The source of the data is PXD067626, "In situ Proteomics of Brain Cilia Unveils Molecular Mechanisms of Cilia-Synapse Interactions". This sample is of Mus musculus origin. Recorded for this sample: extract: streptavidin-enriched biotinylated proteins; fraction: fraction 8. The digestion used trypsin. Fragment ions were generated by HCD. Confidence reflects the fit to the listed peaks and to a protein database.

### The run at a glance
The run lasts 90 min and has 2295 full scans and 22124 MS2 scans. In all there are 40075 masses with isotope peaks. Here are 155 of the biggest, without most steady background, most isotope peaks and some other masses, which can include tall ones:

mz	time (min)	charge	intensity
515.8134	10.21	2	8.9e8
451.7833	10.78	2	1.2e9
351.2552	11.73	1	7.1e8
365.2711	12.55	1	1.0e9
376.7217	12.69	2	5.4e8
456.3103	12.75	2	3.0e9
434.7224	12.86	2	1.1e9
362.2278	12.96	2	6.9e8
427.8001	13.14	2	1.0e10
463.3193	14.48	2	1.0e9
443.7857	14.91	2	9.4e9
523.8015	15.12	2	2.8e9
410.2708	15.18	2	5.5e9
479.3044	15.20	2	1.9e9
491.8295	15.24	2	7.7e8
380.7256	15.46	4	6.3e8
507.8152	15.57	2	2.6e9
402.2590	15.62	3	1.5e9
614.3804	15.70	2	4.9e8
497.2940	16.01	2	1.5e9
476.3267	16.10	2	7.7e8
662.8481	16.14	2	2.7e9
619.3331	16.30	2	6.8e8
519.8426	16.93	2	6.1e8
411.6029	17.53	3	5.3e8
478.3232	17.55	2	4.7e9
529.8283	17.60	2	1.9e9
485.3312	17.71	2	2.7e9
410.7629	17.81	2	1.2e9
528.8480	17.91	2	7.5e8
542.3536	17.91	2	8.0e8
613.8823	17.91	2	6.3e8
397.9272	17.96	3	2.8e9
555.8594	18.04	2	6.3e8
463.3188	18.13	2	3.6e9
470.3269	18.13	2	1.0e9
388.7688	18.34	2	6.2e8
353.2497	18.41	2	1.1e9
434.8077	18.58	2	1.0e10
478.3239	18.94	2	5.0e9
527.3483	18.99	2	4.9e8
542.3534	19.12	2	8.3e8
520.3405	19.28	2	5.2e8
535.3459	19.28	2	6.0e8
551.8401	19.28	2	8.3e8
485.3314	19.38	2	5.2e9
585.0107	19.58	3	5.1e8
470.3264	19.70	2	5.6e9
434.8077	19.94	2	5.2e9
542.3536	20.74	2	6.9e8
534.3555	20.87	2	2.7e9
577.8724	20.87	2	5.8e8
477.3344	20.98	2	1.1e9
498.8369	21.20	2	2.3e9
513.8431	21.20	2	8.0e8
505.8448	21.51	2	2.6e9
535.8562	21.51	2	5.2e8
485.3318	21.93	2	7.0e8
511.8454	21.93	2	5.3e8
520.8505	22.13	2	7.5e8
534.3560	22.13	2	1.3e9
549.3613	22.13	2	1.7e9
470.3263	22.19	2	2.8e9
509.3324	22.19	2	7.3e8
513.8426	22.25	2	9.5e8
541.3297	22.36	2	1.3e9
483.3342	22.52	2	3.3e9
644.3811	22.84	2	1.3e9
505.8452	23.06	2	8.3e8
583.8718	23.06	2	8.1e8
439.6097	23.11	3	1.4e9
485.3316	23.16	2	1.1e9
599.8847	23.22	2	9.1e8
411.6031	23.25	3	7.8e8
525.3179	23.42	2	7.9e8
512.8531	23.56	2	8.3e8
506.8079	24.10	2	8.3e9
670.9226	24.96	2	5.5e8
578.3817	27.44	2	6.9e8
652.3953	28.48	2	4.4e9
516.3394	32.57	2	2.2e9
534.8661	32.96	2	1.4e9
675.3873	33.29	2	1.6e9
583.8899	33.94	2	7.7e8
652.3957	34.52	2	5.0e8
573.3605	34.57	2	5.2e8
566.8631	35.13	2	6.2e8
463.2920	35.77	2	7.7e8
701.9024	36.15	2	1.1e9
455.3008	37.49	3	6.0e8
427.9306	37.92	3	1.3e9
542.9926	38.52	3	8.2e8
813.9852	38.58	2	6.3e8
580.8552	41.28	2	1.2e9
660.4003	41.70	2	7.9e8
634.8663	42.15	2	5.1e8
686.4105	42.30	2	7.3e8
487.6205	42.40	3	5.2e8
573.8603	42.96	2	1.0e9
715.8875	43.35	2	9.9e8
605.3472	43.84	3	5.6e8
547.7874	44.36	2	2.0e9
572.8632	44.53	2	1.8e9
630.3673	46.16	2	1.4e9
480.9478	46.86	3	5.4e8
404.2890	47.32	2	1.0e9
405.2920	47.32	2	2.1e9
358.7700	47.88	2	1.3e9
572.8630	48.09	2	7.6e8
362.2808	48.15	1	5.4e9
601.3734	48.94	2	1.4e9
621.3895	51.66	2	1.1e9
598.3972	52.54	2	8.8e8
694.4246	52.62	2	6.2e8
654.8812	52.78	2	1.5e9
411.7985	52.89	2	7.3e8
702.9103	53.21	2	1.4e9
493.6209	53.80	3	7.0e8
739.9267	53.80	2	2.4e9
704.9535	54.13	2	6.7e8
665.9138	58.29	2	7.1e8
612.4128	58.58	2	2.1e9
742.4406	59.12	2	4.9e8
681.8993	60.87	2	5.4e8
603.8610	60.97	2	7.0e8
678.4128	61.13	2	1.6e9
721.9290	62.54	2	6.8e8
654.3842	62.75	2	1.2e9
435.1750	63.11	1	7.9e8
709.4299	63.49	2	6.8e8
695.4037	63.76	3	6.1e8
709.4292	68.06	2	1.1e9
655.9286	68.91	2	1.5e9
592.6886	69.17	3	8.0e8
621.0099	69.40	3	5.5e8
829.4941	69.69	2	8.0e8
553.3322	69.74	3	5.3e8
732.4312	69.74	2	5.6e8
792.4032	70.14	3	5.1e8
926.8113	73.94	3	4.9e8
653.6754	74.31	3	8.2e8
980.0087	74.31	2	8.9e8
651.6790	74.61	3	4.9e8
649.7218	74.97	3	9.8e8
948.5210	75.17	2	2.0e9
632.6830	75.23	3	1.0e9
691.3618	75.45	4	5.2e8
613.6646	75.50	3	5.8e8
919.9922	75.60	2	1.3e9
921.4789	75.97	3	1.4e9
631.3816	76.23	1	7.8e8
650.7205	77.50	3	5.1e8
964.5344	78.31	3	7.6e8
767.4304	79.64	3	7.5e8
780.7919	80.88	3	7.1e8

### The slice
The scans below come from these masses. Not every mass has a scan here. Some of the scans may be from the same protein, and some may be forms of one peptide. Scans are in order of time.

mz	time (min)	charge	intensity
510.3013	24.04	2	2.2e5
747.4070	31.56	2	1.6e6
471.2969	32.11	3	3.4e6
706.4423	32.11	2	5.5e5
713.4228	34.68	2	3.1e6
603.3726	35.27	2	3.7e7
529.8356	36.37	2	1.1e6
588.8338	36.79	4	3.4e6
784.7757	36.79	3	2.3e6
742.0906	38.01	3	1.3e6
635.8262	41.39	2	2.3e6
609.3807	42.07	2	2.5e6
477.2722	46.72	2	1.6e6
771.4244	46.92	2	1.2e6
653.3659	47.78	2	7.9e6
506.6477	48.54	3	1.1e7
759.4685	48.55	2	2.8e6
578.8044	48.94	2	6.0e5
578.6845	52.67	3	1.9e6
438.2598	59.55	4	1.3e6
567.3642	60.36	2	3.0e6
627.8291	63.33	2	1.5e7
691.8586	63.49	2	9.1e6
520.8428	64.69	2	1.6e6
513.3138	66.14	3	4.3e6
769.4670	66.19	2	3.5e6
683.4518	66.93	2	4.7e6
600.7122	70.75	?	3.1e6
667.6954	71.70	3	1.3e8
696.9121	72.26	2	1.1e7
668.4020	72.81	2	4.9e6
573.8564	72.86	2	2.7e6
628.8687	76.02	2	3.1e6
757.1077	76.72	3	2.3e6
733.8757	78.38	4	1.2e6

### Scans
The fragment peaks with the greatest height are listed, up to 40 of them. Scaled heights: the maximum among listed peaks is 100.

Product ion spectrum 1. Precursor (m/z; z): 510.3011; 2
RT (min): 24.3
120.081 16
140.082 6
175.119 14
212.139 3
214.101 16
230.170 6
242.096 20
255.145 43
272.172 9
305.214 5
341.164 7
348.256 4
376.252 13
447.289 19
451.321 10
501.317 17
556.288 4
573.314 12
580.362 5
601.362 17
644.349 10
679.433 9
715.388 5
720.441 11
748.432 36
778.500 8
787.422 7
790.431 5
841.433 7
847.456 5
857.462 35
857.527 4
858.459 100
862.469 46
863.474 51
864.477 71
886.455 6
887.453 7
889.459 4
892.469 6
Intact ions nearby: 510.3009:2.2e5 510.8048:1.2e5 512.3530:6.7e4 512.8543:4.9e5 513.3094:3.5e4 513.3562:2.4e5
Labelled peaks: 175.119 y1 +R, 272.172 y2 +P, 573.314 y5 +PGF, 644.349 y6 +A, 376.252 b1 +[+304.2071]-A, 447.289 b2 +A, 601.362 b4 +PG, 748.432 b5 +F, 255.145 y2-NH3, 556.288 y5-NH3, 348.256 a1, 720.441 a5, 120.081 imm F, 305.214 cleaved tag
Hits: {"[+304.2071]-AAPGFPR": 0.95}

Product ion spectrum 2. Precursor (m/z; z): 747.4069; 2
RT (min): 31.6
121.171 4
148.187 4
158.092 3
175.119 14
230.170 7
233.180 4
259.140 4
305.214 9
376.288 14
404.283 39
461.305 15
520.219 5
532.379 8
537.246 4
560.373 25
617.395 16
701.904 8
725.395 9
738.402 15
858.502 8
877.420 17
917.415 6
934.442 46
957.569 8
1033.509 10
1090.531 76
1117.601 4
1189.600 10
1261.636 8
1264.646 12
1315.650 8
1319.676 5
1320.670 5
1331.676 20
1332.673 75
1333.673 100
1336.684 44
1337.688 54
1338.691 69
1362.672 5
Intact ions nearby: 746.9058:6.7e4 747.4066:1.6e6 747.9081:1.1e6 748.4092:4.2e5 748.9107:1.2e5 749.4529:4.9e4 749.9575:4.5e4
Labelled peaks: 175.119 y1 +R, 537.246 y4 +C[+57.0215]TT, 877.420 y8, 934.442 y9 +G, 1033.509 y10 +V, 1090.531 y11 +G, 404.283 b1 +[+304.2071]-V, 461.305 b2 +G, 560.373 b3 +V, 617.395 b4 +G, 858.502 b7 +PGS, 957.569 b8 +V, 1117.601 b9 +C[+57.0215], 158.092 y1-NH3, 259.140 y2-NH3, 520.219 y4-NH3, 917.415 y9-NH3, 376.288 a1, 532.379 a3, 738.402 p-H2O++, 305.214 cleaved tag
Hits: {"[+304.2071]-VGVGPGSVC[+57.0215]TTR": 0.99}

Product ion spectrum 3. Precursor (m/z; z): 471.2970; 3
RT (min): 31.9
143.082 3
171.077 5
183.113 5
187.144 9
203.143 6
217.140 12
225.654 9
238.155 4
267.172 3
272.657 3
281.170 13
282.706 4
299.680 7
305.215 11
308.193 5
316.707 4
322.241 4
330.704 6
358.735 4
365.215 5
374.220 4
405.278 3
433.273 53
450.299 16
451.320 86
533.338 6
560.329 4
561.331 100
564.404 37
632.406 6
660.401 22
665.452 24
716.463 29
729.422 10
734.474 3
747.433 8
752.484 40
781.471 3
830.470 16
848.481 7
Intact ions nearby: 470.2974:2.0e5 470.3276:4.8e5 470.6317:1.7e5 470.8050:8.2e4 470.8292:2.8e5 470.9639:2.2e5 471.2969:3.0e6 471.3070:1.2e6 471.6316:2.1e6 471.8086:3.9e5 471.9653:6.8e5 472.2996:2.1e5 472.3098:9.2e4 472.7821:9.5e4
Labelled peaks: 451.320 y1 +K[+304.2071], 564.404 y2 +L, 282.706 y2++, 665.452 y3 +T, 752.484 y4 +S, 433.273 b1 +[+304.2071]-Q, 561.331 b2 +Q, 660.401 b3 +V, 747.433 b4 +S, 848.481 b5 +T, 734.474 y4-H2O, 729.422 b4-H2O, 830.470 b5-H2O, 405.278 a1, 533.338 a2, 632.406 a3, 305.215 cleaved tag
Hits: {"[+304.2071]-QQVSTLK[+304.2071]": 0.99}

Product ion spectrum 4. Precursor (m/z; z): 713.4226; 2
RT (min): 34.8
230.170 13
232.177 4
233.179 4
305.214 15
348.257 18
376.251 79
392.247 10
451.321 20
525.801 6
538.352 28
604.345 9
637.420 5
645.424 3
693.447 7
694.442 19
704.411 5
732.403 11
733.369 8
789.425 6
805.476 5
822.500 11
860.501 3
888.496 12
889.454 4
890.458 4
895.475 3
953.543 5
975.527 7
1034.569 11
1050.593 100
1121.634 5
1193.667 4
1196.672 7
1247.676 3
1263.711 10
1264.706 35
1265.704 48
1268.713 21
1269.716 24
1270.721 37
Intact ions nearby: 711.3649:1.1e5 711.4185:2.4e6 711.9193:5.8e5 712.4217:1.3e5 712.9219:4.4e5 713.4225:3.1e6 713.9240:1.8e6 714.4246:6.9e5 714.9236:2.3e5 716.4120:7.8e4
Labelled peaks: 451.321 y1 +K[+304.2071], 538.352 y2 +S, 637.420 y3 +V, 694.442 y4 +G, 822.500 y5 +Q, 953.543 y6 +M, 1050.593 y7 +P, 525.801 y7++, 376.251 b1 +[+304.2071]-A, 604.345 b3 +PM, 732.403 b4 +Q, 789.425 b5 +G, 888.496 b6 +V, 975.527 b7 +S, 805.476 y5-NH3, 348.257 a1, 860.501 a6, 704.411 p-H2O++, 305.214 cleaved tag
Hits: {"[+304.2071]-APMQGVSK[+304.2071]": 0.99}

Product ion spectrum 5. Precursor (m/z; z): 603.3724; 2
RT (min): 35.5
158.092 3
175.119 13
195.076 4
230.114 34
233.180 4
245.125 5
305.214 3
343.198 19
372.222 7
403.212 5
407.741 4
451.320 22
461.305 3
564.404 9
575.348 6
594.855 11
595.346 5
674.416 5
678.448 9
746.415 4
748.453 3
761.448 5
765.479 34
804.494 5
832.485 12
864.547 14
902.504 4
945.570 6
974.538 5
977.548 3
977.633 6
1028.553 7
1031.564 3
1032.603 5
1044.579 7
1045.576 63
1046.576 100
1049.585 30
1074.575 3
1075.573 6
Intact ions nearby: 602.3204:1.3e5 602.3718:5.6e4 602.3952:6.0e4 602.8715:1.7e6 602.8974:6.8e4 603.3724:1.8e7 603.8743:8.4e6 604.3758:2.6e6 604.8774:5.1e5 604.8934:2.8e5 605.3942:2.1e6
Labelled peaks: -
Hits: unknown

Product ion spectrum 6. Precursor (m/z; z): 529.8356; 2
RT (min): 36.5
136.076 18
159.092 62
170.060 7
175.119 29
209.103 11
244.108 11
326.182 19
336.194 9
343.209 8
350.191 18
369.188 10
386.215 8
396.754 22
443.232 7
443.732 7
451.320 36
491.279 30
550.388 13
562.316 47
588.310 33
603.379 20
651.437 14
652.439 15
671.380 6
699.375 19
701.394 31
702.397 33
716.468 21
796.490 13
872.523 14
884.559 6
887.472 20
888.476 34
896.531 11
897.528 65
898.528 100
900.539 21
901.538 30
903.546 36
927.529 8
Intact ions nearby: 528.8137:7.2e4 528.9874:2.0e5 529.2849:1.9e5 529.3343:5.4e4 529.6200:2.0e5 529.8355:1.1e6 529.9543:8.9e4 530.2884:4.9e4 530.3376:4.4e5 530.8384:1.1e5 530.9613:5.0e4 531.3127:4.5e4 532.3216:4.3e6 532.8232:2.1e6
Labelled peaks: 175.119 y1 +R, 343.209 y3 +PA, 603.379 b3 +[+304.2071]-GLQ, 716.468 b4 +I, 884.559 b6 +PA, 326.182 y3-NH3, 796.490 b5-NH3
Hits: {"[+304.2071]-GLQIPAR": 0.75, "something else": 0.25}

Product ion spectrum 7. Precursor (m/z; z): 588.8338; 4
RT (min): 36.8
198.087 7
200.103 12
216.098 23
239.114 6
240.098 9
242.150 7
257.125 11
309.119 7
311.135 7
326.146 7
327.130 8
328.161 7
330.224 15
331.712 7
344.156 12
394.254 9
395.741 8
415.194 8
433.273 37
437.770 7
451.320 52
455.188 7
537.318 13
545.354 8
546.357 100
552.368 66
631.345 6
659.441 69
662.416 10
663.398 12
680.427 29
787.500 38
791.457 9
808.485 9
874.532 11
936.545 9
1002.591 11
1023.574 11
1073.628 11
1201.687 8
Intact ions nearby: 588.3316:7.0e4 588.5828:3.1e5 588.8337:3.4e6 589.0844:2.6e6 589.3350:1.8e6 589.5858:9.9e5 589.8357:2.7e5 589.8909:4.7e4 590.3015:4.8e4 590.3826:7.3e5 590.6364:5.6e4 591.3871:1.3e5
Labelled peaks: 451.320 y1 +K[+304.2071], 552.368 y2 +T, 680.427 y3 +Q, 808.485 y4 +Q, 936.545 y6 +GA, 1023.574 y7 +S, 433.273 b1 +[+304.2071]-Q, 546.357 b2 +L, 659.441 b3 +L, 787.500 b4 +Q, 874.532 b5 +S, 1002.591 b6 +Q, 1073.628 b7 +A, 1201.687 b8 +Q, 662.416 y3-H2O, 663.398 y3-NH3, 331.712 y3-H2O++, 791.457 y4-NH3, 395.741 y4-H2O++, 631.345 y9-H2O++, 198.087 int(QS-H2O), 200.103 int(QA), 216.098 int(QS), 242.150 int(LQ), 257.125 int(QQ), 326.146 int(QSQ-H2O), 328.161 int(QAQ), 344.156 int(QSQ), 415.194 int(QSQA)
Hits: {"[+304.2071]-QLLQSQAQQSGAQQTK[+304.2071]": 0.99}

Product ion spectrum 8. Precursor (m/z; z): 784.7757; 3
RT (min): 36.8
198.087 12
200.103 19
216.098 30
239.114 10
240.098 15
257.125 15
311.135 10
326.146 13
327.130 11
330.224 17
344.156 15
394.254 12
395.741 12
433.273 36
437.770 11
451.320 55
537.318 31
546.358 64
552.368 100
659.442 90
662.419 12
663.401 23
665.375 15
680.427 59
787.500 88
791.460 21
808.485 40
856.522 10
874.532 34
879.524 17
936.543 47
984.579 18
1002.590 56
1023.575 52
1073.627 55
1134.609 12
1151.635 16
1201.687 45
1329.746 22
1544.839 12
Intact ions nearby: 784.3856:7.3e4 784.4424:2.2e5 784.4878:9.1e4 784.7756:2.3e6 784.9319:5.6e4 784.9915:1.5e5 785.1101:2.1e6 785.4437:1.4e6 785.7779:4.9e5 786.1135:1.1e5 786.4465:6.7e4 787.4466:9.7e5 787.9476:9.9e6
Same neutral mass as scan 7, in a different charge state and at about the same time. Shared peaks include that scan's b7, b8, y1, y2, y3, y4, y6 and y7.
Labelled peaks: 451.320 y1 +K[+304.2071], 552.368 y2 +T, 680.427 y3 +Q, 808.485 y4 +Q, 879.524 y5 +A, 936.543 y6 +G, 1023.575 y7 +S, 1151.635 y8 +Q, 433.273 b1 +[+304.2071]-Q, 546.358 b2 +L, 659.442 b3 +L, 787.500 b4 +Q, 874.532 b5 +S, 1002.590 b6 +Q, 1073.627 b7 +A, 1201.687 b8 +Q, 1329.746 b9 +Q, 1544.839 b12 +SGA, 662.419 y3-H2O, 663.401 y3-NH3, 791.460 y4-NH3, 395.741 y4-H2O++, 1134.609 y8-NH3, 856.522 b5-H2O, 984.579 b6-H2O, 198.087 int(QS-H2O), 200.103 int(QA), 216.098 int(QS), 257.125 int(QQ), 326.146 int(QSQ-H2O), 344.156 int(QSQ)
Hits: {"[+304.2071]-QLLQSQAQQSGAQQTK[+304.2071]": 0.99}

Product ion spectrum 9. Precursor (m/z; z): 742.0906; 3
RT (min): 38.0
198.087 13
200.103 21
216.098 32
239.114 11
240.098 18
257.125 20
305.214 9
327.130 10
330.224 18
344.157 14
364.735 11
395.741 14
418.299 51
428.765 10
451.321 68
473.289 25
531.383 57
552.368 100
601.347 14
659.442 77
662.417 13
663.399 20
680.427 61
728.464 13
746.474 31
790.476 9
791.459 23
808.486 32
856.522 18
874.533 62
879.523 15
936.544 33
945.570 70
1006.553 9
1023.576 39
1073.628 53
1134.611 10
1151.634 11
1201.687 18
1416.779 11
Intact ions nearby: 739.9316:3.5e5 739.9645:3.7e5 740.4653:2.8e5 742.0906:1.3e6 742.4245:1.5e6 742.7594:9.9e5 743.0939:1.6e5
Against scan 8, this peptide measures about 128.06 Da lighter. Recurring here: that scan's y1, y2, y3, y4, y5, y6, y7 and y8. Shifted by that mass: scan 8's b2 to 418.299 (b1 here), b3 to 531.383 (b2 here), b4 to 659.442 (b3 here), b5 to 746.474 (b4 here), b6 to 874.533 (b5 here).
Labelled peaks: 451.321 y1 +K[+304.2071], 552.368 y2 +T, 680.427 y3 +Q, 808.486 y4 +Q, 879.523 y5 +A, 936.544 y6 +G, 1023.576 y7 +S, 1151.634 y8 +Q, 418.299 b1 +[+304.2071]-L, 531.383 b2 +L, 659.442 b3 +Q, 746.474 b4 +S, 874.533 b5 +Q, 945.570 b6 +A, 1073.628 b7 +Q, 1201.687 b8 +Q, 1416.779 b11 +SGA, 662.417 y3-H2O, 663.399 y3-NH3, 790.476 y4-H2O, 791.459 y4-NH3, 395.741 y4-H2O++, 1006.553 y7-NH3, 1134.611 y8-NH3, 728.464 b4-H2O, 856.522 b5-H2O, 198.087 int(QS-H2O), 200.103 int(QA), 216.098 int(QS), 257.125 int(QQ), 344.157 int(QSQ), 305.214 cleaved tag
Hits: {"[+304.2071]-LLQSQAQQSGAQQTK[+304.2071]": 0.99}

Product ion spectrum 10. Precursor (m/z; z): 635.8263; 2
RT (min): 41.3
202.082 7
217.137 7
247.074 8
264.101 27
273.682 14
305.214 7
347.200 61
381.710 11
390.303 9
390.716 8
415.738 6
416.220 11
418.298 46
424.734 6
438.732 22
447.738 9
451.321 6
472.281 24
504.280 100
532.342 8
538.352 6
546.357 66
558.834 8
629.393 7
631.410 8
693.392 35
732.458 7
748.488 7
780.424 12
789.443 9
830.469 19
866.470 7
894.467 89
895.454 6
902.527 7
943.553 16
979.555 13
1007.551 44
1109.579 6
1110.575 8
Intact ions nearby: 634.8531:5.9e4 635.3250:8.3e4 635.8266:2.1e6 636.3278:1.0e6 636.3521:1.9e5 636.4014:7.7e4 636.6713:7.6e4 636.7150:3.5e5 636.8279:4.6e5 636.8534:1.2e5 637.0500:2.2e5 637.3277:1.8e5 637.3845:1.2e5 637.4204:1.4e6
Labelled peaks: 264.101 y2 +MN, 418.298 b1 +[+304.2071]-I, 546.357 b2 +Q, 693.392 b3 +M[+15.9949], 780.424 b4 +S, 894.467 b5 +N, 1007.551 b6 +L, 247.074 y2-NH3, 629.393 b3-CH4SO, 830.469 b5-CH4SO, 943.553 b6-CH4SO, 390.303 a1, 866.470 a5, 979.555 a6, 202.082 int(SN), 305.214 cleaved tag
Hits: {"[+304.2071]-IQM[+15.9949]SNLMN": 0.99}

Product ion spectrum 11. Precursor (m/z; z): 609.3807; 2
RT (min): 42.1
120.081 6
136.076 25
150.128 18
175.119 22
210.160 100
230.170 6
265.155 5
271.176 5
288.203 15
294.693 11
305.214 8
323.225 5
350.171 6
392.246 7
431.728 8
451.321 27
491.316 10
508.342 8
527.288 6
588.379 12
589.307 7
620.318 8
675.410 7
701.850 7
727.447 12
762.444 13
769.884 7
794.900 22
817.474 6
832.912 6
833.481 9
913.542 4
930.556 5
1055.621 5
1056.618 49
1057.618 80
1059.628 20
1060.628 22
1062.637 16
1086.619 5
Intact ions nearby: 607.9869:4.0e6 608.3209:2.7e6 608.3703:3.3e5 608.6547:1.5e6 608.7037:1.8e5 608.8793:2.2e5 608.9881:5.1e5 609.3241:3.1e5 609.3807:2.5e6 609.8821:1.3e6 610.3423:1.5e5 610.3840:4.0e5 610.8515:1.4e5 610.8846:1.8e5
Labelled peaks: 175.119 y1 +R, 288.203 y2 +L, 727.447 y6, 392.246 b1 +[+304.2071]-S, 491.316 b2 +V, 817.474 b5 +PQT, 930.556 b6 +I, 271.176 y2-NH3, 305.214 cleaved tag
Hits: {"[+304.2071]-SVPQTILR": 0.99}

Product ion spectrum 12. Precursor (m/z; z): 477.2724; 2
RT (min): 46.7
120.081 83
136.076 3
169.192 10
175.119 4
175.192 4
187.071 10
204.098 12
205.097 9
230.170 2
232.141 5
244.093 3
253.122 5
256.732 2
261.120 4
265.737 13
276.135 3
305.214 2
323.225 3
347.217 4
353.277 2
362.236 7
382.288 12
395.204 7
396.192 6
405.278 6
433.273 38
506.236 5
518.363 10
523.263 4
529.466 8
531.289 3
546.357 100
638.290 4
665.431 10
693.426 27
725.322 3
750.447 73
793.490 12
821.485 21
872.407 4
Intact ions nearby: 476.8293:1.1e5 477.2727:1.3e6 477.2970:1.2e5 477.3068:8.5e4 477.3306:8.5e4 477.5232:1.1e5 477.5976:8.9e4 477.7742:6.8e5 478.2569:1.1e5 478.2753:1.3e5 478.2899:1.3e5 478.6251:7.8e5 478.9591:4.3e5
Labelled peaks: 204.098 y2 +AN, 261.120 y3 +G, 362.236 b1 +[+304.2071]-G, 433.273 b2 +A, 546.357 b3 +L, 693.426 b4 +F, 750.447 b5 +G, 821.485 b6 +A, 187.071 y2-NH3, 244.093 y3-NH3, 405.278 a2, 518.363 a3, 665.431 a4, 793.490 a6, 205.097 int(FG), 276.135 int(FGA), 120.081 imm F, 305.214 cleaved tag
Hits: {"[+304.2071]-GALFGAN": 0.99}

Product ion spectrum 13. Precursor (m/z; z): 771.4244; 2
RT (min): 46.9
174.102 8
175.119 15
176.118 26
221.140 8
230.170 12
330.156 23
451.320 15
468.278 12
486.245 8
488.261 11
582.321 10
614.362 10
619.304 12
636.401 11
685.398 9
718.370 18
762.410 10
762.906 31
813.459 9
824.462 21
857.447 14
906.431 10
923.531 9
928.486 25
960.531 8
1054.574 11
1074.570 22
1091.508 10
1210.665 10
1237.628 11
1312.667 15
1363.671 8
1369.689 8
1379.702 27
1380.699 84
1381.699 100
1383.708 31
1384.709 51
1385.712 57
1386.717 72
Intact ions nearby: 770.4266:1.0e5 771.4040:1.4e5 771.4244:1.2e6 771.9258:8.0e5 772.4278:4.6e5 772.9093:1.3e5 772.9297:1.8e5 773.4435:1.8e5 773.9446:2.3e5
Labelled peaks: 175.119 y1 +R, 614.362 y6, 685.398 y7 +A, 813.459 y8 +Q, 960.531 y9 +F, 1074.570 y10 +N, 468.278 b1 +[+304.2071]-Y, 582.321 b2 +N, 857.447 b4 +FQ, 928.486 b5 +A, 762.906 p-NH3++
Hits: {"[+304.2071]-YNFQAPAVTAR": 0.99}

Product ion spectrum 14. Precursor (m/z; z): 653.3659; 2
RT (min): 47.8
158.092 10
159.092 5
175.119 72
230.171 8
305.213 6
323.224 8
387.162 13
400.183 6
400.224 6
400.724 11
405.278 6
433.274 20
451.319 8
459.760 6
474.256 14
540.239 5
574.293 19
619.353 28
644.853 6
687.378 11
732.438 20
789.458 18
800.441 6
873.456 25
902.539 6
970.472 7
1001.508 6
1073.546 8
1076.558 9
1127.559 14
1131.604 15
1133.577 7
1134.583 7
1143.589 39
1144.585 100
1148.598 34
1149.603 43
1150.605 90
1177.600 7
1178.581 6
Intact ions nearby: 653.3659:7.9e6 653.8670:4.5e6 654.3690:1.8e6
Labelled peaks: 175.119 y1 +R, 574.293 y5, 687.378 y6 +I, 873.456 y7 +W, 433.274 b1 +[+304.2071]-Q, 619.353 b2 +W, 732.438 b3 +I, 789.458 b4 +G, 902.539 b5 +L, 1131.604 b7 +ND, 158.092 y1-NH3, 387.162 y3-NH3, 405.278 a1, 644.853 p-NH3++, 400.183 int(GLND), 159.092 imm W, 305.213 cleaved tag
Hits: {"[+304.2071]-QWIGLNDR": 0.99}

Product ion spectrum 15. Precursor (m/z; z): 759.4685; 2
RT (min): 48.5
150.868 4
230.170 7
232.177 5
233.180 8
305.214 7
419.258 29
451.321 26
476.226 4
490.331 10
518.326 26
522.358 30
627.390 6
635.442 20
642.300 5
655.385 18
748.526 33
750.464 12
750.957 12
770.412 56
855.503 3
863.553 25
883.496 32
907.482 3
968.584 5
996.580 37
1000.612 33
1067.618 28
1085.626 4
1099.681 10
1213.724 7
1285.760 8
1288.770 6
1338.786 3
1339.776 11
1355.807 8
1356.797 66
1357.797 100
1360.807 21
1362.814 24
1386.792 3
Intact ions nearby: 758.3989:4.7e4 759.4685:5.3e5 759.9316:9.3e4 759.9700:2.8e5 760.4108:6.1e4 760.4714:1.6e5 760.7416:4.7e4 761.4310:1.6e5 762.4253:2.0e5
Labelled peaks: 451.321 y1 +K[+304.2071], 522.358 y2 +A, 635.442 y3 +L, 748.526 y4 +L, 863.553 y5 +D, 1000.612 y6 +H, 1099.681 y7 +V, 419.258 b1 +[+304.2071]-N, 518.326 b2 +V, 655.385 b3 +H, 770.412 b4 +D, 883.496 b5 +L, 996.580 b6 +L, 1067.618 b7 +A, 490.331 a2, 627.390 a3, 855.503 a5, 968.584 a6, 750.464 p-H2O++, 750.957 p-NH3++, 305.214 cleaved tag
Hits: {"[+304.2071]-NVHDLLAK[+304.2071]": 0.99}

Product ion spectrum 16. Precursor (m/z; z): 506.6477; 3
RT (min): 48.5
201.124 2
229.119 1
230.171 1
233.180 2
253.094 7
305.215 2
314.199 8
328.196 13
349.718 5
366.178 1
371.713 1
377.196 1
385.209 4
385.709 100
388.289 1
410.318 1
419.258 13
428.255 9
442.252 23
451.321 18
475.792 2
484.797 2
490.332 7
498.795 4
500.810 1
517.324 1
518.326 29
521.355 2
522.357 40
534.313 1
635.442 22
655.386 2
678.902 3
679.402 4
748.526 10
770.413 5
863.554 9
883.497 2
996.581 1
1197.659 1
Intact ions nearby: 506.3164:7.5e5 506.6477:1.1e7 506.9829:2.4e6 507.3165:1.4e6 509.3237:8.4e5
The same neutral mass as scan 15, at another charge and at about the same time. Recurring here: that scan's b4, b5, b6, y1, y2, y3, y4 and y5.
Labelled peaks: 451.321 y1 +K[+304.2071], 522.357 y2 +A, 635.442 y3 +L, 748.526 y4 +L, 863.554 y5 +D, 500.810 y6++ +H, 419.258 b1 +[+304.2071]-N, 518.326 b2 +V, 655.386 b3 +H, 328.196 b3++, 770.413 b4 +D, 385.709 b4++, 883.497 b5 +L, 442.252 b5++, 996.581 b6 +L, 498.795 b6++, 534.313 b7++ +A, 377.196 b4-NH3++, 490.332 a2, 201.124 int(DL-CO), 229.119 int(DL), 253.094 int(HD), 366.178 int(HDL), 305.215 cleaved tag
Hits: {"[+304.2071]-NVHDLLAK[+304.2071]": 0.99}

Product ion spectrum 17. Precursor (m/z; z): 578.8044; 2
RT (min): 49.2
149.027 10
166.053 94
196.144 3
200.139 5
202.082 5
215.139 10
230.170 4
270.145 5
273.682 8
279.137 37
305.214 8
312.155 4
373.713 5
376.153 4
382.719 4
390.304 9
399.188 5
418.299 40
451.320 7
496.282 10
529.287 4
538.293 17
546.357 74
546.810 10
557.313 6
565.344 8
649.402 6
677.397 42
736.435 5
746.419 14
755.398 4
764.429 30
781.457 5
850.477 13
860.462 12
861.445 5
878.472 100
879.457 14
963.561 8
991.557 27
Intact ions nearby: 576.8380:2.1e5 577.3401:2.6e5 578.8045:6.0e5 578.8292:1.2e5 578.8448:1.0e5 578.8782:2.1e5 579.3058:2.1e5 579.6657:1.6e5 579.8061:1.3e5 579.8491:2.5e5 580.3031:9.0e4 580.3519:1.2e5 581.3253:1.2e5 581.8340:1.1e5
Labelled peaks: 166.053 y1 +M[+15.9949], 279.137 y2 +L, 418.299 b1 +[+304.2071]-I, 546.357 b2 +Q, 677.397 b3 +M, 764.429 b4 +S, 878.472 b5 +N, 991.557 b6 +L, 215.139 y2-CH4SO, 376.153 y3-NH3, 746.419 b4-H2O, 860.462 b5-H2O, 861.445 b5-NH3, 390.304 a1, 649.402 a3, 736.435 a4, 850.477 a5, 963.561 a6, 202.082 int(SN), 305.214 cleaved tag
Hits: {"[+304.2071]-IQMSNLM[+15.9949]": 0.99}

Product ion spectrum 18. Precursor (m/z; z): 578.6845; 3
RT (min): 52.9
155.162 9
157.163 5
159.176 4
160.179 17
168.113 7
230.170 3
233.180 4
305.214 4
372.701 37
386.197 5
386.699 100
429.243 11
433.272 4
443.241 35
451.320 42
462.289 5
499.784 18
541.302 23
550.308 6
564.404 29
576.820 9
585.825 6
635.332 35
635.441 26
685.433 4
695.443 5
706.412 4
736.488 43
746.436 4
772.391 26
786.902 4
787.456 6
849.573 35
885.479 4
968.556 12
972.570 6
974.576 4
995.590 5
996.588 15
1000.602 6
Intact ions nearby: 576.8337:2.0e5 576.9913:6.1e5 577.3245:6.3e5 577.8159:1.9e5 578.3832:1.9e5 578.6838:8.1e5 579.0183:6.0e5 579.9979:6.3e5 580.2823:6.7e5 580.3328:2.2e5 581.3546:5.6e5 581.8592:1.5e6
Labelled peaks: 451.320 y1 +K[+304.2071], 564.404 y2 +L, 635.441 y3 +A, 736.488 y4 +T, 849.573 y5 +L, 433.272 b1 +[+304.2071]-Q, 635.332 b3 +SD, 772.391 b4 +H, 386.699 b4++, 885.479 b5 +I, 443.241 b5++, 499.784 b6++ +L, 550.308 b7++ +T, 585.825 b8++ +A, 541.302 b7-H2O++, 576.820 b8-H2O++, 305.214 cleaved tag
Hits: {"[+304.2071]-QSDHILTALK[+304.2071]": 0.99}

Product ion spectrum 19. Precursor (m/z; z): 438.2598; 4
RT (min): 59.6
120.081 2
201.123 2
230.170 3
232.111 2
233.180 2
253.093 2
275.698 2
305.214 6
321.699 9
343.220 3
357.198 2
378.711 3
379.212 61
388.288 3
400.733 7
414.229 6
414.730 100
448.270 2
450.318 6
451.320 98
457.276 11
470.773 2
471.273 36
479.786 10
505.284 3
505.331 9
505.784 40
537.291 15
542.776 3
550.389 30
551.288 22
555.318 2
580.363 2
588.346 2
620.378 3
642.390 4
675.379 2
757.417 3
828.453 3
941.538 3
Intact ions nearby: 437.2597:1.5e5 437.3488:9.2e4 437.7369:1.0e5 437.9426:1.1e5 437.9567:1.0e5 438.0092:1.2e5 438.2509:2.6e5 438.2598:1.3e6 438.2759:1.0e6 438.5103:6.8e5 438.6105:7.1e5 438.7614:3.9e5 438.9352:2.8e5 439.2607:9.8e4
Labelled peaks: 451.320 y1 +K[+304.2071], 550.389 y2 +V, 275.698 y2++, 505.331 b2 +[+304.2071]-SL, 642.390 b3 +H, 321.699 b3++, 757.417 b4 +D, 379.212 b4++, 828.453 b5 +A, 414.730 b5++, 941.538 b6 +L, 471.273 b6++, 551.288 b7++ +C[+57.0215], 253.093 int(HD), 305.214 cleaved tag
Hits: {"[+304.2071]-SLHDALC[+57.0215]VVK[+304.2071]": 0.99}

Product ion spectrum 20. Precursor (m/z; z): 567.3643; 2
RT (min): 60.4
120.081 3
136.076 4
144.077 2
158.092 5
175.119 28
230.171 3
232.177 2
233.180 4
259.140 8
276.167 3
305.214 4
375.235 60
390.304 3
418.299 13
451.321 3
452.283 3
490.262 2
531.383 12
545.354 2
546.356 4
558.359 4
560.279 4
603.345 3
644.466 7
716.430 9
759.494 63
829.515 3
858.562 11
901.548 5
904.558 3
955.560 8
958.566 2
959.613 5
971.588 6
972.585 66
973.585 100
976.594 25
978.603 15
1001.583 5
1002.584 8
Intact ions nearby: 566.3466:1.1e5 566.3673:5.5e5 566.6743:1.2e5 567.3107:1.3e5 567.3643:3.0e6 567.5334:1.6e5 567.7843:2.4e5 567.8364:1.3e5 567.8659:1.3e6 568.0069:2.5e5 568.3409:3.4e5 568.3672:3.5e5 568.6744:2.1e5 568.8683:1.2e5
Labelled peaks: 175.119 y1 +R, 276.167 y2 +T, 375.235 y3 +V, 490.262 y4 +D, 603.345 y5 +I, 716.430 y6 +I, 418.299 b1 +[+304.2071]-L, 531.383 b2 +I, 644.466 b3 +I, 759.494 b4 +D, 858.562 b5 +V, 959.613 b6 +T, 158.092 y1-NH3, 259.140 y2-NH3, 390.304 a1, 558.359 p-H2O++, 305.214 cleaved tag
Hits: {"[+304.2071]-LIIDVTR": 0.99}

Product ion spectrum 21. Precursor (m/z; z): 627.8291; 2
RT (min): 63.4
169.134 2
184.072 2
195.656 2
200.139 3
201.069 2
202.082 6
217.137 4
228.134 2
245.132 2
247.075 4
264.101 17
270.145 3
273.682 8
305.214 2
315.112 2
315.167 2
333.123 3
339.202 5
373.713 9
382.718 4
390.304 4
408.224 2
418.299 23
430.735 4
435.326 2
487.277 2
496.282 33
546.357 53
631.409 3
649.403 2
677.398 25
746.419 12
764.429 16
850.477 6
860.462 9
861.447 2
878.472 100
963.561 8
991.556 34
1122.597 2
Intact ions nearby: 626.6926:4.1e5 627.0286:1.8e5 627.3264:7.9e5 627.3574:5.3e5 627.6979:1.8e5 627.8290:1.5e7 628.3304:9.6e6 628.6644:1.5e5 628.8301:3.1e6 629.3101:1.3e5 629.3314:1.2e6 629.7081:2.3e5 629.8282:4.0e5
Against scan 10, the neutral mass is about 15.99 Da lighter. Recurring here: scan 10's b1, b2 and y2. Moved by the same mass: scan 10's b3 to 677.398, b4 to 764.429, b5 to 878.472, b6 to 991.556.
Labelled peaks: 264.101 y2 +MN, 418.299 b1 +[+304.2071]-I, 546.357 b2 +Q, 677.398 b3 +M, 764.429 b4 +S, 878.472 b5 +N, 991.556 b6 +L, 1122.597 b7 +M, 247.075 y2-NH3, 746.419 b4-H2O, 860.462 b5-H2O, 861.447 b5-NH3, 390.304 a1, 649.403 a3, 850.477 a5, 963.561 a6, 184.072 int(SN-H2O), 200.139 int(NL-CO), 202.082 int(SN), 217.137 int(LM-CO), 228.134 int(NL), 245.132 int(LM), 315.112 int(MSN-H2O), 315.167 int(SNL), 333.123 int(MSN), 305.214 cleaved tag
Hits: {"[+304.2071]-IQMSNLMN": 0.99}

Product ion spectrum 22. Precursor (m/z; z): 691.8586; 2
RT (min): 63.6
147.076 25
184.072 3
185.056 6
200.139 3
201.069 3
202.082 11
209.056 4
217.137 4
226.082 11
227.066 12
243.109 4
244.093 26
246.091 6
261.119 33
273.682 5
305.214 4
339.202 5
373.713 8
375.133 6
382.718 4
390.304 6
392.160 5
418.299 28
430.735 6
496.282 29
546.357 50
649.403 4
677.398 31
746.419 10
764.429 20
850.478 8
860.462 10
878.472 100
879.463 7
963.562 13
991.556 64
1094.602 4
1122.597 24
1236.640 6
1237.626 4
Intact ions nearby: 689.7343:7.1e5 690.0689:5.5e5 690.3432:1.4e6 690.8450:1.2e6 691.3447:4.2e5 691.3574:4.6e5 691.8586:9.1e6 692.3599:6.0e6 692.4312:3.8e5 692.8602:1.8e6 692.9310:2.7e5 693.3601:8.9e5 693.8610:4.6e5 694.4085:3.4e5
Relative to scan 21, the neutral mass is about 128.06 Da heavier. Recurring here: that scan's b1, b2, b3, b4, b5, b6 and b7. Moved by the same mass: scan 21's y2 to 392.160 (y3 here).
Labelled peaks: 147.076 y1 +Q, 261.119 y2 +N, 392.160 y3 +M, 418.299 b1 +[+304.2071]-I, 546.357 b2 +Q, 677.398 b3 +M, 764.429 b4 +S, 878.472 b5 +N, 991.556 b6 +L, 1122.597 b7 +M, 1236.640 b8 +N, 243.109 y2-H2O, 244.093 y2-NH3, 375.133 y3-NH3, 746.419 b4-H2O, 860.462 b5-H2O, 390.304 a1, 649.403 a3, 850.478 a5, 963.562 a6, 1094.602 a7, 184.072 int(SN-H2O), 202.082 int(SN), 246.091 int(MN), 305.214 cleaved tag
Hits: {"[+304.2071]-IQMSNLMNQ": 0.99}

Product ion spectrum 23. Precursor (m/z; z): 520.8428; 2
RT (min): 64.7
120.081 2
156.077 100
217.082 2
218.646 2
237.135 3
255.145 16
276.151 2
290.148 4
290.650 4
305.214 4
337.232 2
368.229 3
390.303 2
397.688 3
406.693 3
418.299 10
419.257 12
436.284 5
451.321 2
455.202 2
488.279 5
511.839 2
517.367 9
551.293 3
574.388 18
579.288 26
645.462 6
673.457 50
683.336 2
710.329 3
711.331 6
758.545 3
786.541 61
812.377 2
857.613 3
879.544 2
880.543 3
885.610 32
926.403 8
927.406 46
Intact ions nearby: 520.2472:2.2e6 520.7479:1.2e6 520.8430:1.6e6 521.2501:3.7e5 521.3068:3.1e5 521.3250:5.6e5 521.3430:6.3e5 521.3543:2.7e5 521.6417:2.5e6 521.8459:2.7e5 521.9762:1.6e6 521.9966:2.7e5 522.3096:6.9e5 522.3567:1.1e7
Labelled peaks: 156.077 y1 +H, 255.145 y2 +V, 368.229 y3 +L, 418.299 b1 +[+304.2071]-L, 517.367 b2 +V, 574.388 b3 +G, 673.457 b4 +V, 786.541 b5 +L, 885.610 b6 +V, 237.135 y2-H2O, 390.303 a1, 645.462 a4, 758.545 a5, 857.613 a6, 511.839 p-H2O++, 305.214 cleaved tag
Hits: {"[+304.2071]-LVGVLVH": 0.70, "[+304.2071]-LVGVIVH": 0.30}

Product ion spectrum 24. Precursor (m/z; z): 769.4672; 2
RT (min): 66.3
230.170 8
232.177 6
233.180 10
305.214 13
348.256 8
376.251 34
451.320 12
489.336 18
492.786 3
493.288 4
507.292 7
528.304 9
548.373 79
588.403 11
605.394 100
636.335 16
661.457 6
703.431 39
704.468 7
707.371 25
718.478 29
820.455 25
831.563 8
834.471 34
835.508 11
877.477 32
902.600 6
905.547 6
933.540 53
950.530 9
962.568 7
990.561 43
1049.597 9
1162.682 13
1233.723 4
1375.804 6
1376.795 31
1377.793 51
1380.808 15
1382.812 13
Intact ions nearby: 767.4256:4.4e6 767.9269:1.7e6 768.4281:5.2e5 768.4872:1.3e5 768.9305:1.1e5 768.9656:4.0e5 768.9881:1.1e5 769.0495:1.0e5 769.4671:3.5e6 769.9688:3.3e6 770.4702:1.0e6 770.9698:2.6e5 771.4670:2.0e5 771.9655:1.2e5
Labelled peaks: 451.320 y1 +K[+304.2071], 548.373 y2 +P, 661.457 y3 +L, 718.478 y4 +G, 831.563 y5 +I, 902.600 y6 +A, 1162.682 y8 +ME, 376.251 b1 +[+304.2071]-A, 507.292 b2 +M, 636.335 b3 +E, 707.371 b4 +A, 820.455 b5 +I, 877.477 b6 +G, 990.561 b7 +L, 348.256 a1, 962.568 a7, 305.214 cleaved tag
Hits: {"[+304.2071]-AMEAIGLPK[+304.2071]": 0.99}

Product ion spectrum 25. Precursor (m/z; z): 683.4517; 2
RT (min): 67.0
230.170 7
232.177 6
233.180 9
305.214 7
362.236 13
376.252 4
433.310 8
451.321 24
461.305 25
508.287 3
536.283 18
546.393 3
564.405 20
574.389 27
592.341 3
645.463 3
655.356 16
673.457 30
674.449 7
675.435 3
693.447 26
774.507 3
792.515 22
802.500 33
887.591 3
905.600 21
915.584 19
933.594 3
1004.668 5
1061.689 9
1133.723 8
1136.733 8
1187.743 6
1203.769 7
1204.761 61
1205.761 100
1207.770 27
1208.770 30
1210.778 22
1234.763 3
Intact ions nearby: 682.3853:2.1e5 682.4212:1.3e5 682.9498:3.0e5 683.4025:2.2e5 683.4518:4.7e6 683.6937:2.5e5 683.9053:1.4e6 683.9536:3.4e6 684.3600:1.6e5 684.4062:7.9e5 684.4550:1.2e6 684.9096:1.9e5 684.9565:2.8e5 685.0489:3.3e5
Labelled peaks: 451.321 y1 +K[+304.2071], 564.405 y2 +L, 693.447 y3 +E, 792.515 y4 +V, 905.600 y5 +L, 1004.668 y6 +V, 362.236 b1 +[+304.2071]-G, 461.305 b2 +V, 574.389 b3 +L, 673.457 b4 +V, 802.500 b5 +E, 915.584 b6 +L, 675.435 y3-H2O, 774.507 y4-H2O, 887.591 y5-H2O, 433.310 a2, 546.393 a3, 645.463 a4, 674.449 p-H2O++, 305.214 cleaved tag
Hits: {"[+304.2071]-GVLVELK[+304.2071]": 0.99}

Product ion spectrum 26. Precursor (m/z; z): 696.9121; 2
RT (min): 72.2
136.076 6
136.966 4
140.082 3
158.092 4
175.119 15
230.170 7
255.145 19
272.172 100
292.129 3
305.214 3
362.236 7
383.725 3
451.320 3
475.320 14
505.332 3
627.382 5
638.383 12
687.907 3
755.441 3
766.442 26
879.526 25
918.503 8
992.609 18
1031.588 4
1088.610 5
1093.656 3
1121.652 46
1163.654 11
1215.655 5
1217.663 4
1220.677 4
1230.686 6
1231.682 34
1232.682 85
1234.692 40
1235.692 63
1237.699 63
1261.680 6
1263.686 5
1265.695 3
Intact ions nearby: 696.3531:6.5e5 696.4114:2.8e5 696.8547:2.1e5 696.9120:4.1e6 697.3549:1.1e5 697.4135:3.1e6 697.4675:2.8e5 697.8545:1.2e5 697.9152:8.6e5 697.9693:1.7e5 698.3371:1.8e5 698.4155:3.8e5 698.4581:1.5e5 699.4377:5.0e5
Labelled peaks: 175.119 y1 +R, 272.172 y2 +P, 627.382 y5 +LLE, 755.441 y6 +Q, 918.503 y7 +Y, 1031.588 y8 +L, 362.236 b1 +[+304.2071]-G, 475.320 b2 +L, 638.383 b3 +Y, 766.442 b4 +Q, 879.526 b5 +L, 992.609 b6 +L, 1121.652 b7 +E, 158.092 y1-NH3, 255.145 y2-NH3, 1093.656 a7, 687.907 p-H2O++, 292.129 int(YQ), 136.076 imm Y, 305.214 cleaved tag
Hits: {"[+304.2071]-GLYQLLEPR": 0.99}

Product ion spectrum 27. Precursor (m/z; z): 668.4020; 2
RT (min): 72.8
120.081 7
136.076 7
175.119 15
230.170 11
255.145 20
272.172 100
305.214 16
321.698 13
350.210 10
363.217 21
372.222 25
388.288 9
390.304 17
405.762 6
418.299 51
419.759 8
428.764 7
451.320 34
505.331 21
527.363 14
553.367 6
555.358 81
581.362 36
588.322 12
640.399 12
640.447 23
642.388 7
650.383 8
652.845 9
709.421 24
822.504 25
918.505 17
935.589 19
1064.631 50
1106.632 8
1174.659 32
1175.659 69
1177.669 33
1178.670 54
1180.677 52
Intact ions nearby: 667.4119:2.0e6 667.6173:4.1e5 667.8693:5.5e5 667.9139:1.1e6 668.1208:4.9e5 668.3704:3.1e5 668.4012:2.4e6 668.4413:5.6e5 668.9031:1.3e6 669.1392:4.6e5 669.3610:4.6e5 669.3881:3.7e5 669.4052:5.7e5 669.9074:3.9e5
Compared with scan 26, the neutral mass is about 57.02 Da lighter. Recurring here: that scan's y1, y2 and y7. Moved by the same mass: scan 26's b2 to 418.299 (b1 here), b3 to 581.362 (b2 here), b4 to 709.421 (b3 here), b5 to 822.504 (b4 here), b6 to 935.589 (b5 here).
Labelled peaks: 175.119 y1 +R, 272.172 y2 +P, 918.505 y7, 418.299 b1 +[+304.2071]-L, 581.362 b2 +Y, 709.421 b3 +Q, 822.504 b4 +L, 935.589 b5 +L, 1064.631 b6 +E, 255.145 y2-NH3, 390.304 a1, 553.367 a2, 136.076 imm Y, 305.214 cleaved tag
Hits: {"[+304.2071]-LYQLLEPR": 0.99}

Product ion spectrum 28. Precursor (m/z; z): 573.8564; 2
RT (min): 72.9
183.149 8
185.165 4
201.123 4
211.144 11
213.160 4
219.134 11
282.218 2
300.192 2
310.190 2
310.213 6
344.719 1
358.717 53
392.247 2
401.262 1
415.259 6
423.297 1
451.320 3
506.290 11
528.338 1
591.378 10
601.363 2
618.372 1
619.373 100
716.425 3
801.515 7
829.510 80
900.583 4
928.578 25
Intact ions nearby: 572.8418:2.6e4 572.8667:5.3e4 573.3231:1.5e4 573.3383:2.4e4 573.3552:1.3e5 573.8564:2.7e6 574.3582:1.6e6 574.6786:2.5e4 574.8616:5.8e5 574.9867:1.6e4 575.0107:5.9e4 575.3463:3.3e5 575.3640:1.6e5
Labelled peaks: 219.134 y2 +LS, 528.338 y5 +PLV, 392.247 b1 +[+304.2071]-S, 506.290 b3 +GG, 619.373 b4 +L, 716.425 b5 +P, 829.510 b6 +L, 928.578 b7 +V, 201.123 y2-H2O, 300.192 y3-H2O, 601.363 b4-H2O, 591.378 a4, 801.515 a6, 900.583 a7, 183.149 int(LP-CO), 185.165 int(LV-CO), 211.144 int(LP), 213.160 int(LV), 310.213 int(PLV), 423.297 int(LPLV)
Hits: {"[+304.2071]-SGGLPLVLS": 0.99}

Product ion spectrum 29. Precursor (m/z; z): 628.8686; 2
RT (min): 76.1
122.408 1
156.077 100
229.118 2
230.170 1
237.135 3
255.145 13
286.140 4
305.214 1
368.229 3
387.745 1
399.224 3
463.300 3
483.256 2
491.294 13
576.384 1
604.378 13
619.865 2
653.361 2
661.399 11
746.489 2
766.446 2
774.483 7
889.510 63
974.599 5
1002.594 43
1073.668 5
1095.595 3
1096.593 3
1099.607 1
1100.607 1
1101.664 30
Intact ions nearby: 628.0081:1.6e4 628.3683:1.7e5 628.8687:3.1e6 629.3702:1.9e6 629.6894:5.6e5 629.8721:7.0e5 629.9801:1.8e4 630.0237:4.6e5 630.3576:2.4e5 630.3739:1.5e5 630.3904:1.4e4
Labelled peaks: 156.077 y1 +H, 255.145 y2 +V, 368.229 y3 +L, 483.256 y4 +D, 653.361 y6 +GL, 766.446 y7 +I, 491.294 b1 +[+304.2071]-W, 604.378 b2 +I, 661.399 b3 +G, 774.483 b4 +L, 889.510 b5 +D, 1002.594 b6 +L, 1101.664 b7 +V, 237.135 y2-H2O, 463.300 a1, 576.384 a2, 746.489 a4, 974.599 a6, 1073.668 a7, 619.865 p-H2O++, 229.118 int(LD), 286.140 int(GLD), 399.224 int(IGLD), 305.214 cleaved tag
Hits: {"[+304.2071]-WIGLDLVH": 0.99}

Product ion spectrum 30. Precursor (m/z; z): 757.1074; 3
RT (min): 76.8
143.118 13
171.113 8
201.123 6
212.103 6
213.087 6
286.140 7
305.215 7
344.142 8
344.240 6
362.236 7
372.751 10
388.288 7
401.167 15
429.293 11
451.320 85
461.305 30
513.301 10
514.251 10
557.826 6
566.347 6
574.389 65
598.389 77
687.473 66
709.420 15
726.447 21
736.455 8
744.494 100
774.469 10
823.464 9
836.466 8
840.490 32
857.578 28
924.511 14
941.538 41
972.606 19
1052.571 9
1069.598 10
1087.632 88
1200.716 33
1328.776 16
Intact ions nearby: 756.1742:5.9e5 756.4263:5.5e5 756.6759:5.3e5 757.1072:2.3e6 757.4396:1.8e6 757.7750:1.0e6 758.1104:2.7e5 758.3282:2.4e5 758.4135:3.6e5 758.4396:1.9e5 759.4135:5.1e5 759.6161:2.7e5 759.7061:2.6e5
Labelled peaks: 451.320 y1 +K[+304.2071], 598.389 y2 +F, 726.447 y3 +Q, 840.490 y4 +N, 941.538 y5 +T, 1069.598 y6 +Q, 362.236 b1 +[+304.2071]-G, 461.305 b2 +V, 574.389 b3 +L, 687.473 b4 +L, 744.494 b5 +G, 857.578 b6 +I, 972.606 b7 +D, 1087.632 b8 +D, 1200.716 b9 +L, 1328.776 b10 +Q, 709.420 y3-NH3, 823.464 y4-NH3, 924.511 y5-NH3, 1052.571 y6-NH3, 143.118 int(LG-CO), 171.113 int(LG), 286.140 int(GID), 401.167 int(GIDD), 305.215 cleaved tag
Hits: {"[+304.2071]-GVLLGIDDLQTNQFK[+304.2071]": 0.99}

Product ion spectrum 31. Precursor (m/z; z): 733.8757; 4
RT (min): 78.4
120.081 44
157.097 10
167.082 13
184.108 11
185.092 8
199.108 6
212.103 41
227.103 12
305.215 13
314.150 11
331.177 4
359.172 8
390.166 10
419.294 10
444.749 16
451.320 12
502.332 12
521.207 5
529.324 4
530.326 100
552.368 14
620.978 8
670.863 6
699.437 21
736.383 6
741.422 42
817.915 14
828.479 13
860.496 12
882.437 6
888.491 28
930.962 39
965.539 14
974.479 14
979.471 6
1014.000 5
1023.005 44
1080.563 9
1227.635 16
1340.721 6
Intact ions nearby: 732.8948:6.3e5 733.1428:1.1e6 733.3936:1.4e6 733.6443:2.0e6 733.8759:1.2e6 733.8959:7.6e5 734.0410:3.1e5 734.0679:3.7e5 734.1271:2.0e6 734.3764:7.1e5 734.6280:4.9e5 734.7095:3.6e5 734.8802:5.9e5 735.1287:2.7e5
Labelled peaks: 451.320 y1 +K[+304.2071], 552.368 y2 +T, 699.437 y3 +F, 828.479 y4 +E, 965.539 y5 +H, 1080.563 y6 +D, 1227.635 y7 +F, 1340.721 y8 +I, 670.863 y8++, 736.383 y9++ +M, 817.915 y10++ +Y, 882.437 y11++ +E, 930.962 y12++ +P, 620.978 y12+++, 974.479 y13++ +S, 1023.005 y14++ +P, 530.326 b2 +[+304.2071]-PQ, 741.422 b4 +PN, 888.491 b5 +F, 1014.000 y14-H2O++, 502.332 a2, 860.496 a5, 157.097 int(PS-CO), 167.082 int(PS-H2O), 184.108 int(PN-CO), 185.092 int(PS), 199.108 int(PE-CO), 212.103 int(PN), 227.103 int(PE), 359.172 int(PNF), 390.166 int(PEY), 521.207 int(PEYM), 120.081 imm F, 305.215 cleaved tag
Hits: {"[+304.2071]-PQPNFPSPEYMIFDHEFTK[+304.2071]": 0.99}

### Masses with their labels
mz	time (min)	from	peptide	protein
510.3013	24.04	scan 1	[+304.2071]-AAPGFPR	Bcan
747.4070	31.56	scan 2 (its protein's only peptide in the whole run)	[+304.2071]-VGVGPGSVC[+57.0215]TTR	Gmpr (rests on one peptide)
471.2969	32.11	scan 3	[+304.2071]-QQVSTLK[+304.2071]	Uso1
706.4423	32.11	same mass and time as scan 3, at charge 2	[+304.2071]-QQVSTLK[+304.2071]	Uso1
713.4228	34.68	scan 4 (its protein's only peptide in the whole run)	[+304.2071]-APMQGVSK[+304.2071]	Cfap418 (rests on one peptide)
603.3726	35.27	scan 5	unassigned	-
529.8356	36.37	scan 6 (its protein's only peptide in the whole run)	[+304.2071]-GLQIPAR (uncertain)	Ift122, if the peptide is right (rests on one peptide)
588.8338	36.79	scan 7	[+304.2071]-QLLQSQAQQSGAQQTK[+304.2071]	Septin11
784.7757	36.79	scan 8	[+304.2071]-QLLQSQAQQSGAQQTK[+304.2071]	Septin11
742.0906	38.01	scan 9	[+304.2071]-LLQSQAQQSGAQQTK[+304.2071]	Septin11
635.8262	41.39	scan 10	[+304.2071]-IQM[+15.9949]SNLMN	Atp6v1e1
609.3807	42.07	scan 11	[+304.2071]-SVPQTILR	Gldc
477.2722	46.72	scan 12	[+304.2071]-GALFGAN	Atp6v1e1
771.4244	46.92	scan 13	[+304.2071]-YNFQAPAVTAR	Cntnap2
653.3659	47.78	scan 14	[+304.2071]-QWIGLNDR	Bcan (or a close relative)
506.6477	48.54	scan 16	[+304.2071]-NVHDLLAK[+304.2071]	Usp9x (or a close relative)
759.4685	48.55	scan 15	[+304.2071]-NVHDLLAK[+304.2071]	Usp9x (or a close relative)
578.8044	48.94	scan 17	[+304.2071]-IQMSNLM[+15.9949]	Atp6v1e1
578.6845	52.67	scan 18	[+304.2071]-QSDHILTALK[+304.2071]	Iqgap2
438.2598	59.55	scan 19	[+304.2071]-SLHDALC[+57.0215]VVK[+304.2071]	Tcp1
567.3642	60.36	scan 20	[+304.2071]-LIIDVTR	Iqgap2
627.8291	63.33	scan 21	[+304.2071]-IQMSNLMN	Atp6v1e1
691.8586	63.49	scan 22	[+304.2071]-IQMSNLMNQ	Atp6v1e1
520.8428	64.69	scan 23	[+304.2071]-LVGVLVH (I or L uncertain)	Usp9x (or a close relative)
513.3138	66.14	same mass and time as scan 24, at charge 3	[+304.2071]-AMEAIGLPK[+304.2071]	Iqgap2
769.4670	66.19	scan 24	[+304.2071]-AMEAIGLPK[+304.2071]	Iqgap2
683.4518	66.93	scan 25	[+304.2071]-GVLVELK[+304.2071]	Gldc
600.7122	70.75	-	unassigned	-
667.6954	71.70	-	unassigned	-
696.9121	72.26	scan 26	[+304.2071]-GLYQLLEPR	Atp6v1e1
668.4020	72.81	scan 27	[+304.2071]-LYQLLEPR	Atp6v1e1
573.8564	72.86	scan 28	[+304.2071]-SGGLPLVLS	Usp9x (or a close relative)
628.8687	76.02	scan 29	[+304.2071]-WIGLDLVH	Tcp1
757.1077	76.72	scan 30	[+304.2071]-GVLLGIDDLQTNQFK[+304.2071]	Iqgap2
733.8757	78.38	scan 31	[+304.2071]-PQPNFPSPEYMIFDHEFTK[+304.2071]	Uso1

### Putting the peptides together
- Scans 1 and 14: 2 peptides of Brevican core protein (Bcan, Q61361). These scans cover residues 69-75 and 719-726 of its 883 residues. 1 of the peptides could also come from a close relative.
- Scans 3 and 31: 2 peptides of General vesicular transport factor p115 (Uso1, Q9Z1Z0). These scans cover residues 597-615 and 671-677 of its 959 residues.
- Scans 7, 8 and 9: 2 peptides of Septin-11 (Septin11, Q8C1B7). These scans cover residues 403-418 of its 431 residues.
- Scans 10, 12, 17, 21, 22, 26 and 27: 6 peptides of V-type proton ATPase subunit E 1 (Atp6v1e1, P50518). These scans cover residues 70-78, 123-131 and 213-219 of its 226 residues.
- Scans 11 and 25: 2 peptides of Glycine dehydrogenase (decarboxylating), mitochondrial (Gldc, Q91W43). These scans cover residues 147-154 and 246-252 of its 1025 residues.
- Scans 15, 16, 23 and 28: 3 peptides of Ubiquitin carboxyl-terminal hydrolase 9X (Usp9x, P70398). These scans cover residues 448-455, 1120-1128 and 1865-1871 of its 2559 residues. Each could also come from a close relative.
- Scans 18, 20, 24 and 30: 4 peptides of Ras GTPase-activating-like protein IQGAP2 (Iqgap2, Q3UQ44). These scans cover residues 119-127, 553-562, 1306-1312 and 1490-1504 of its 1575 residues.
- Scans 19 and 29: 2 peptides of T-complex protein 1 subunit alpha (Tcp1, P11983). These scans cover residues 391-400 and 485-492 of its 556 residues.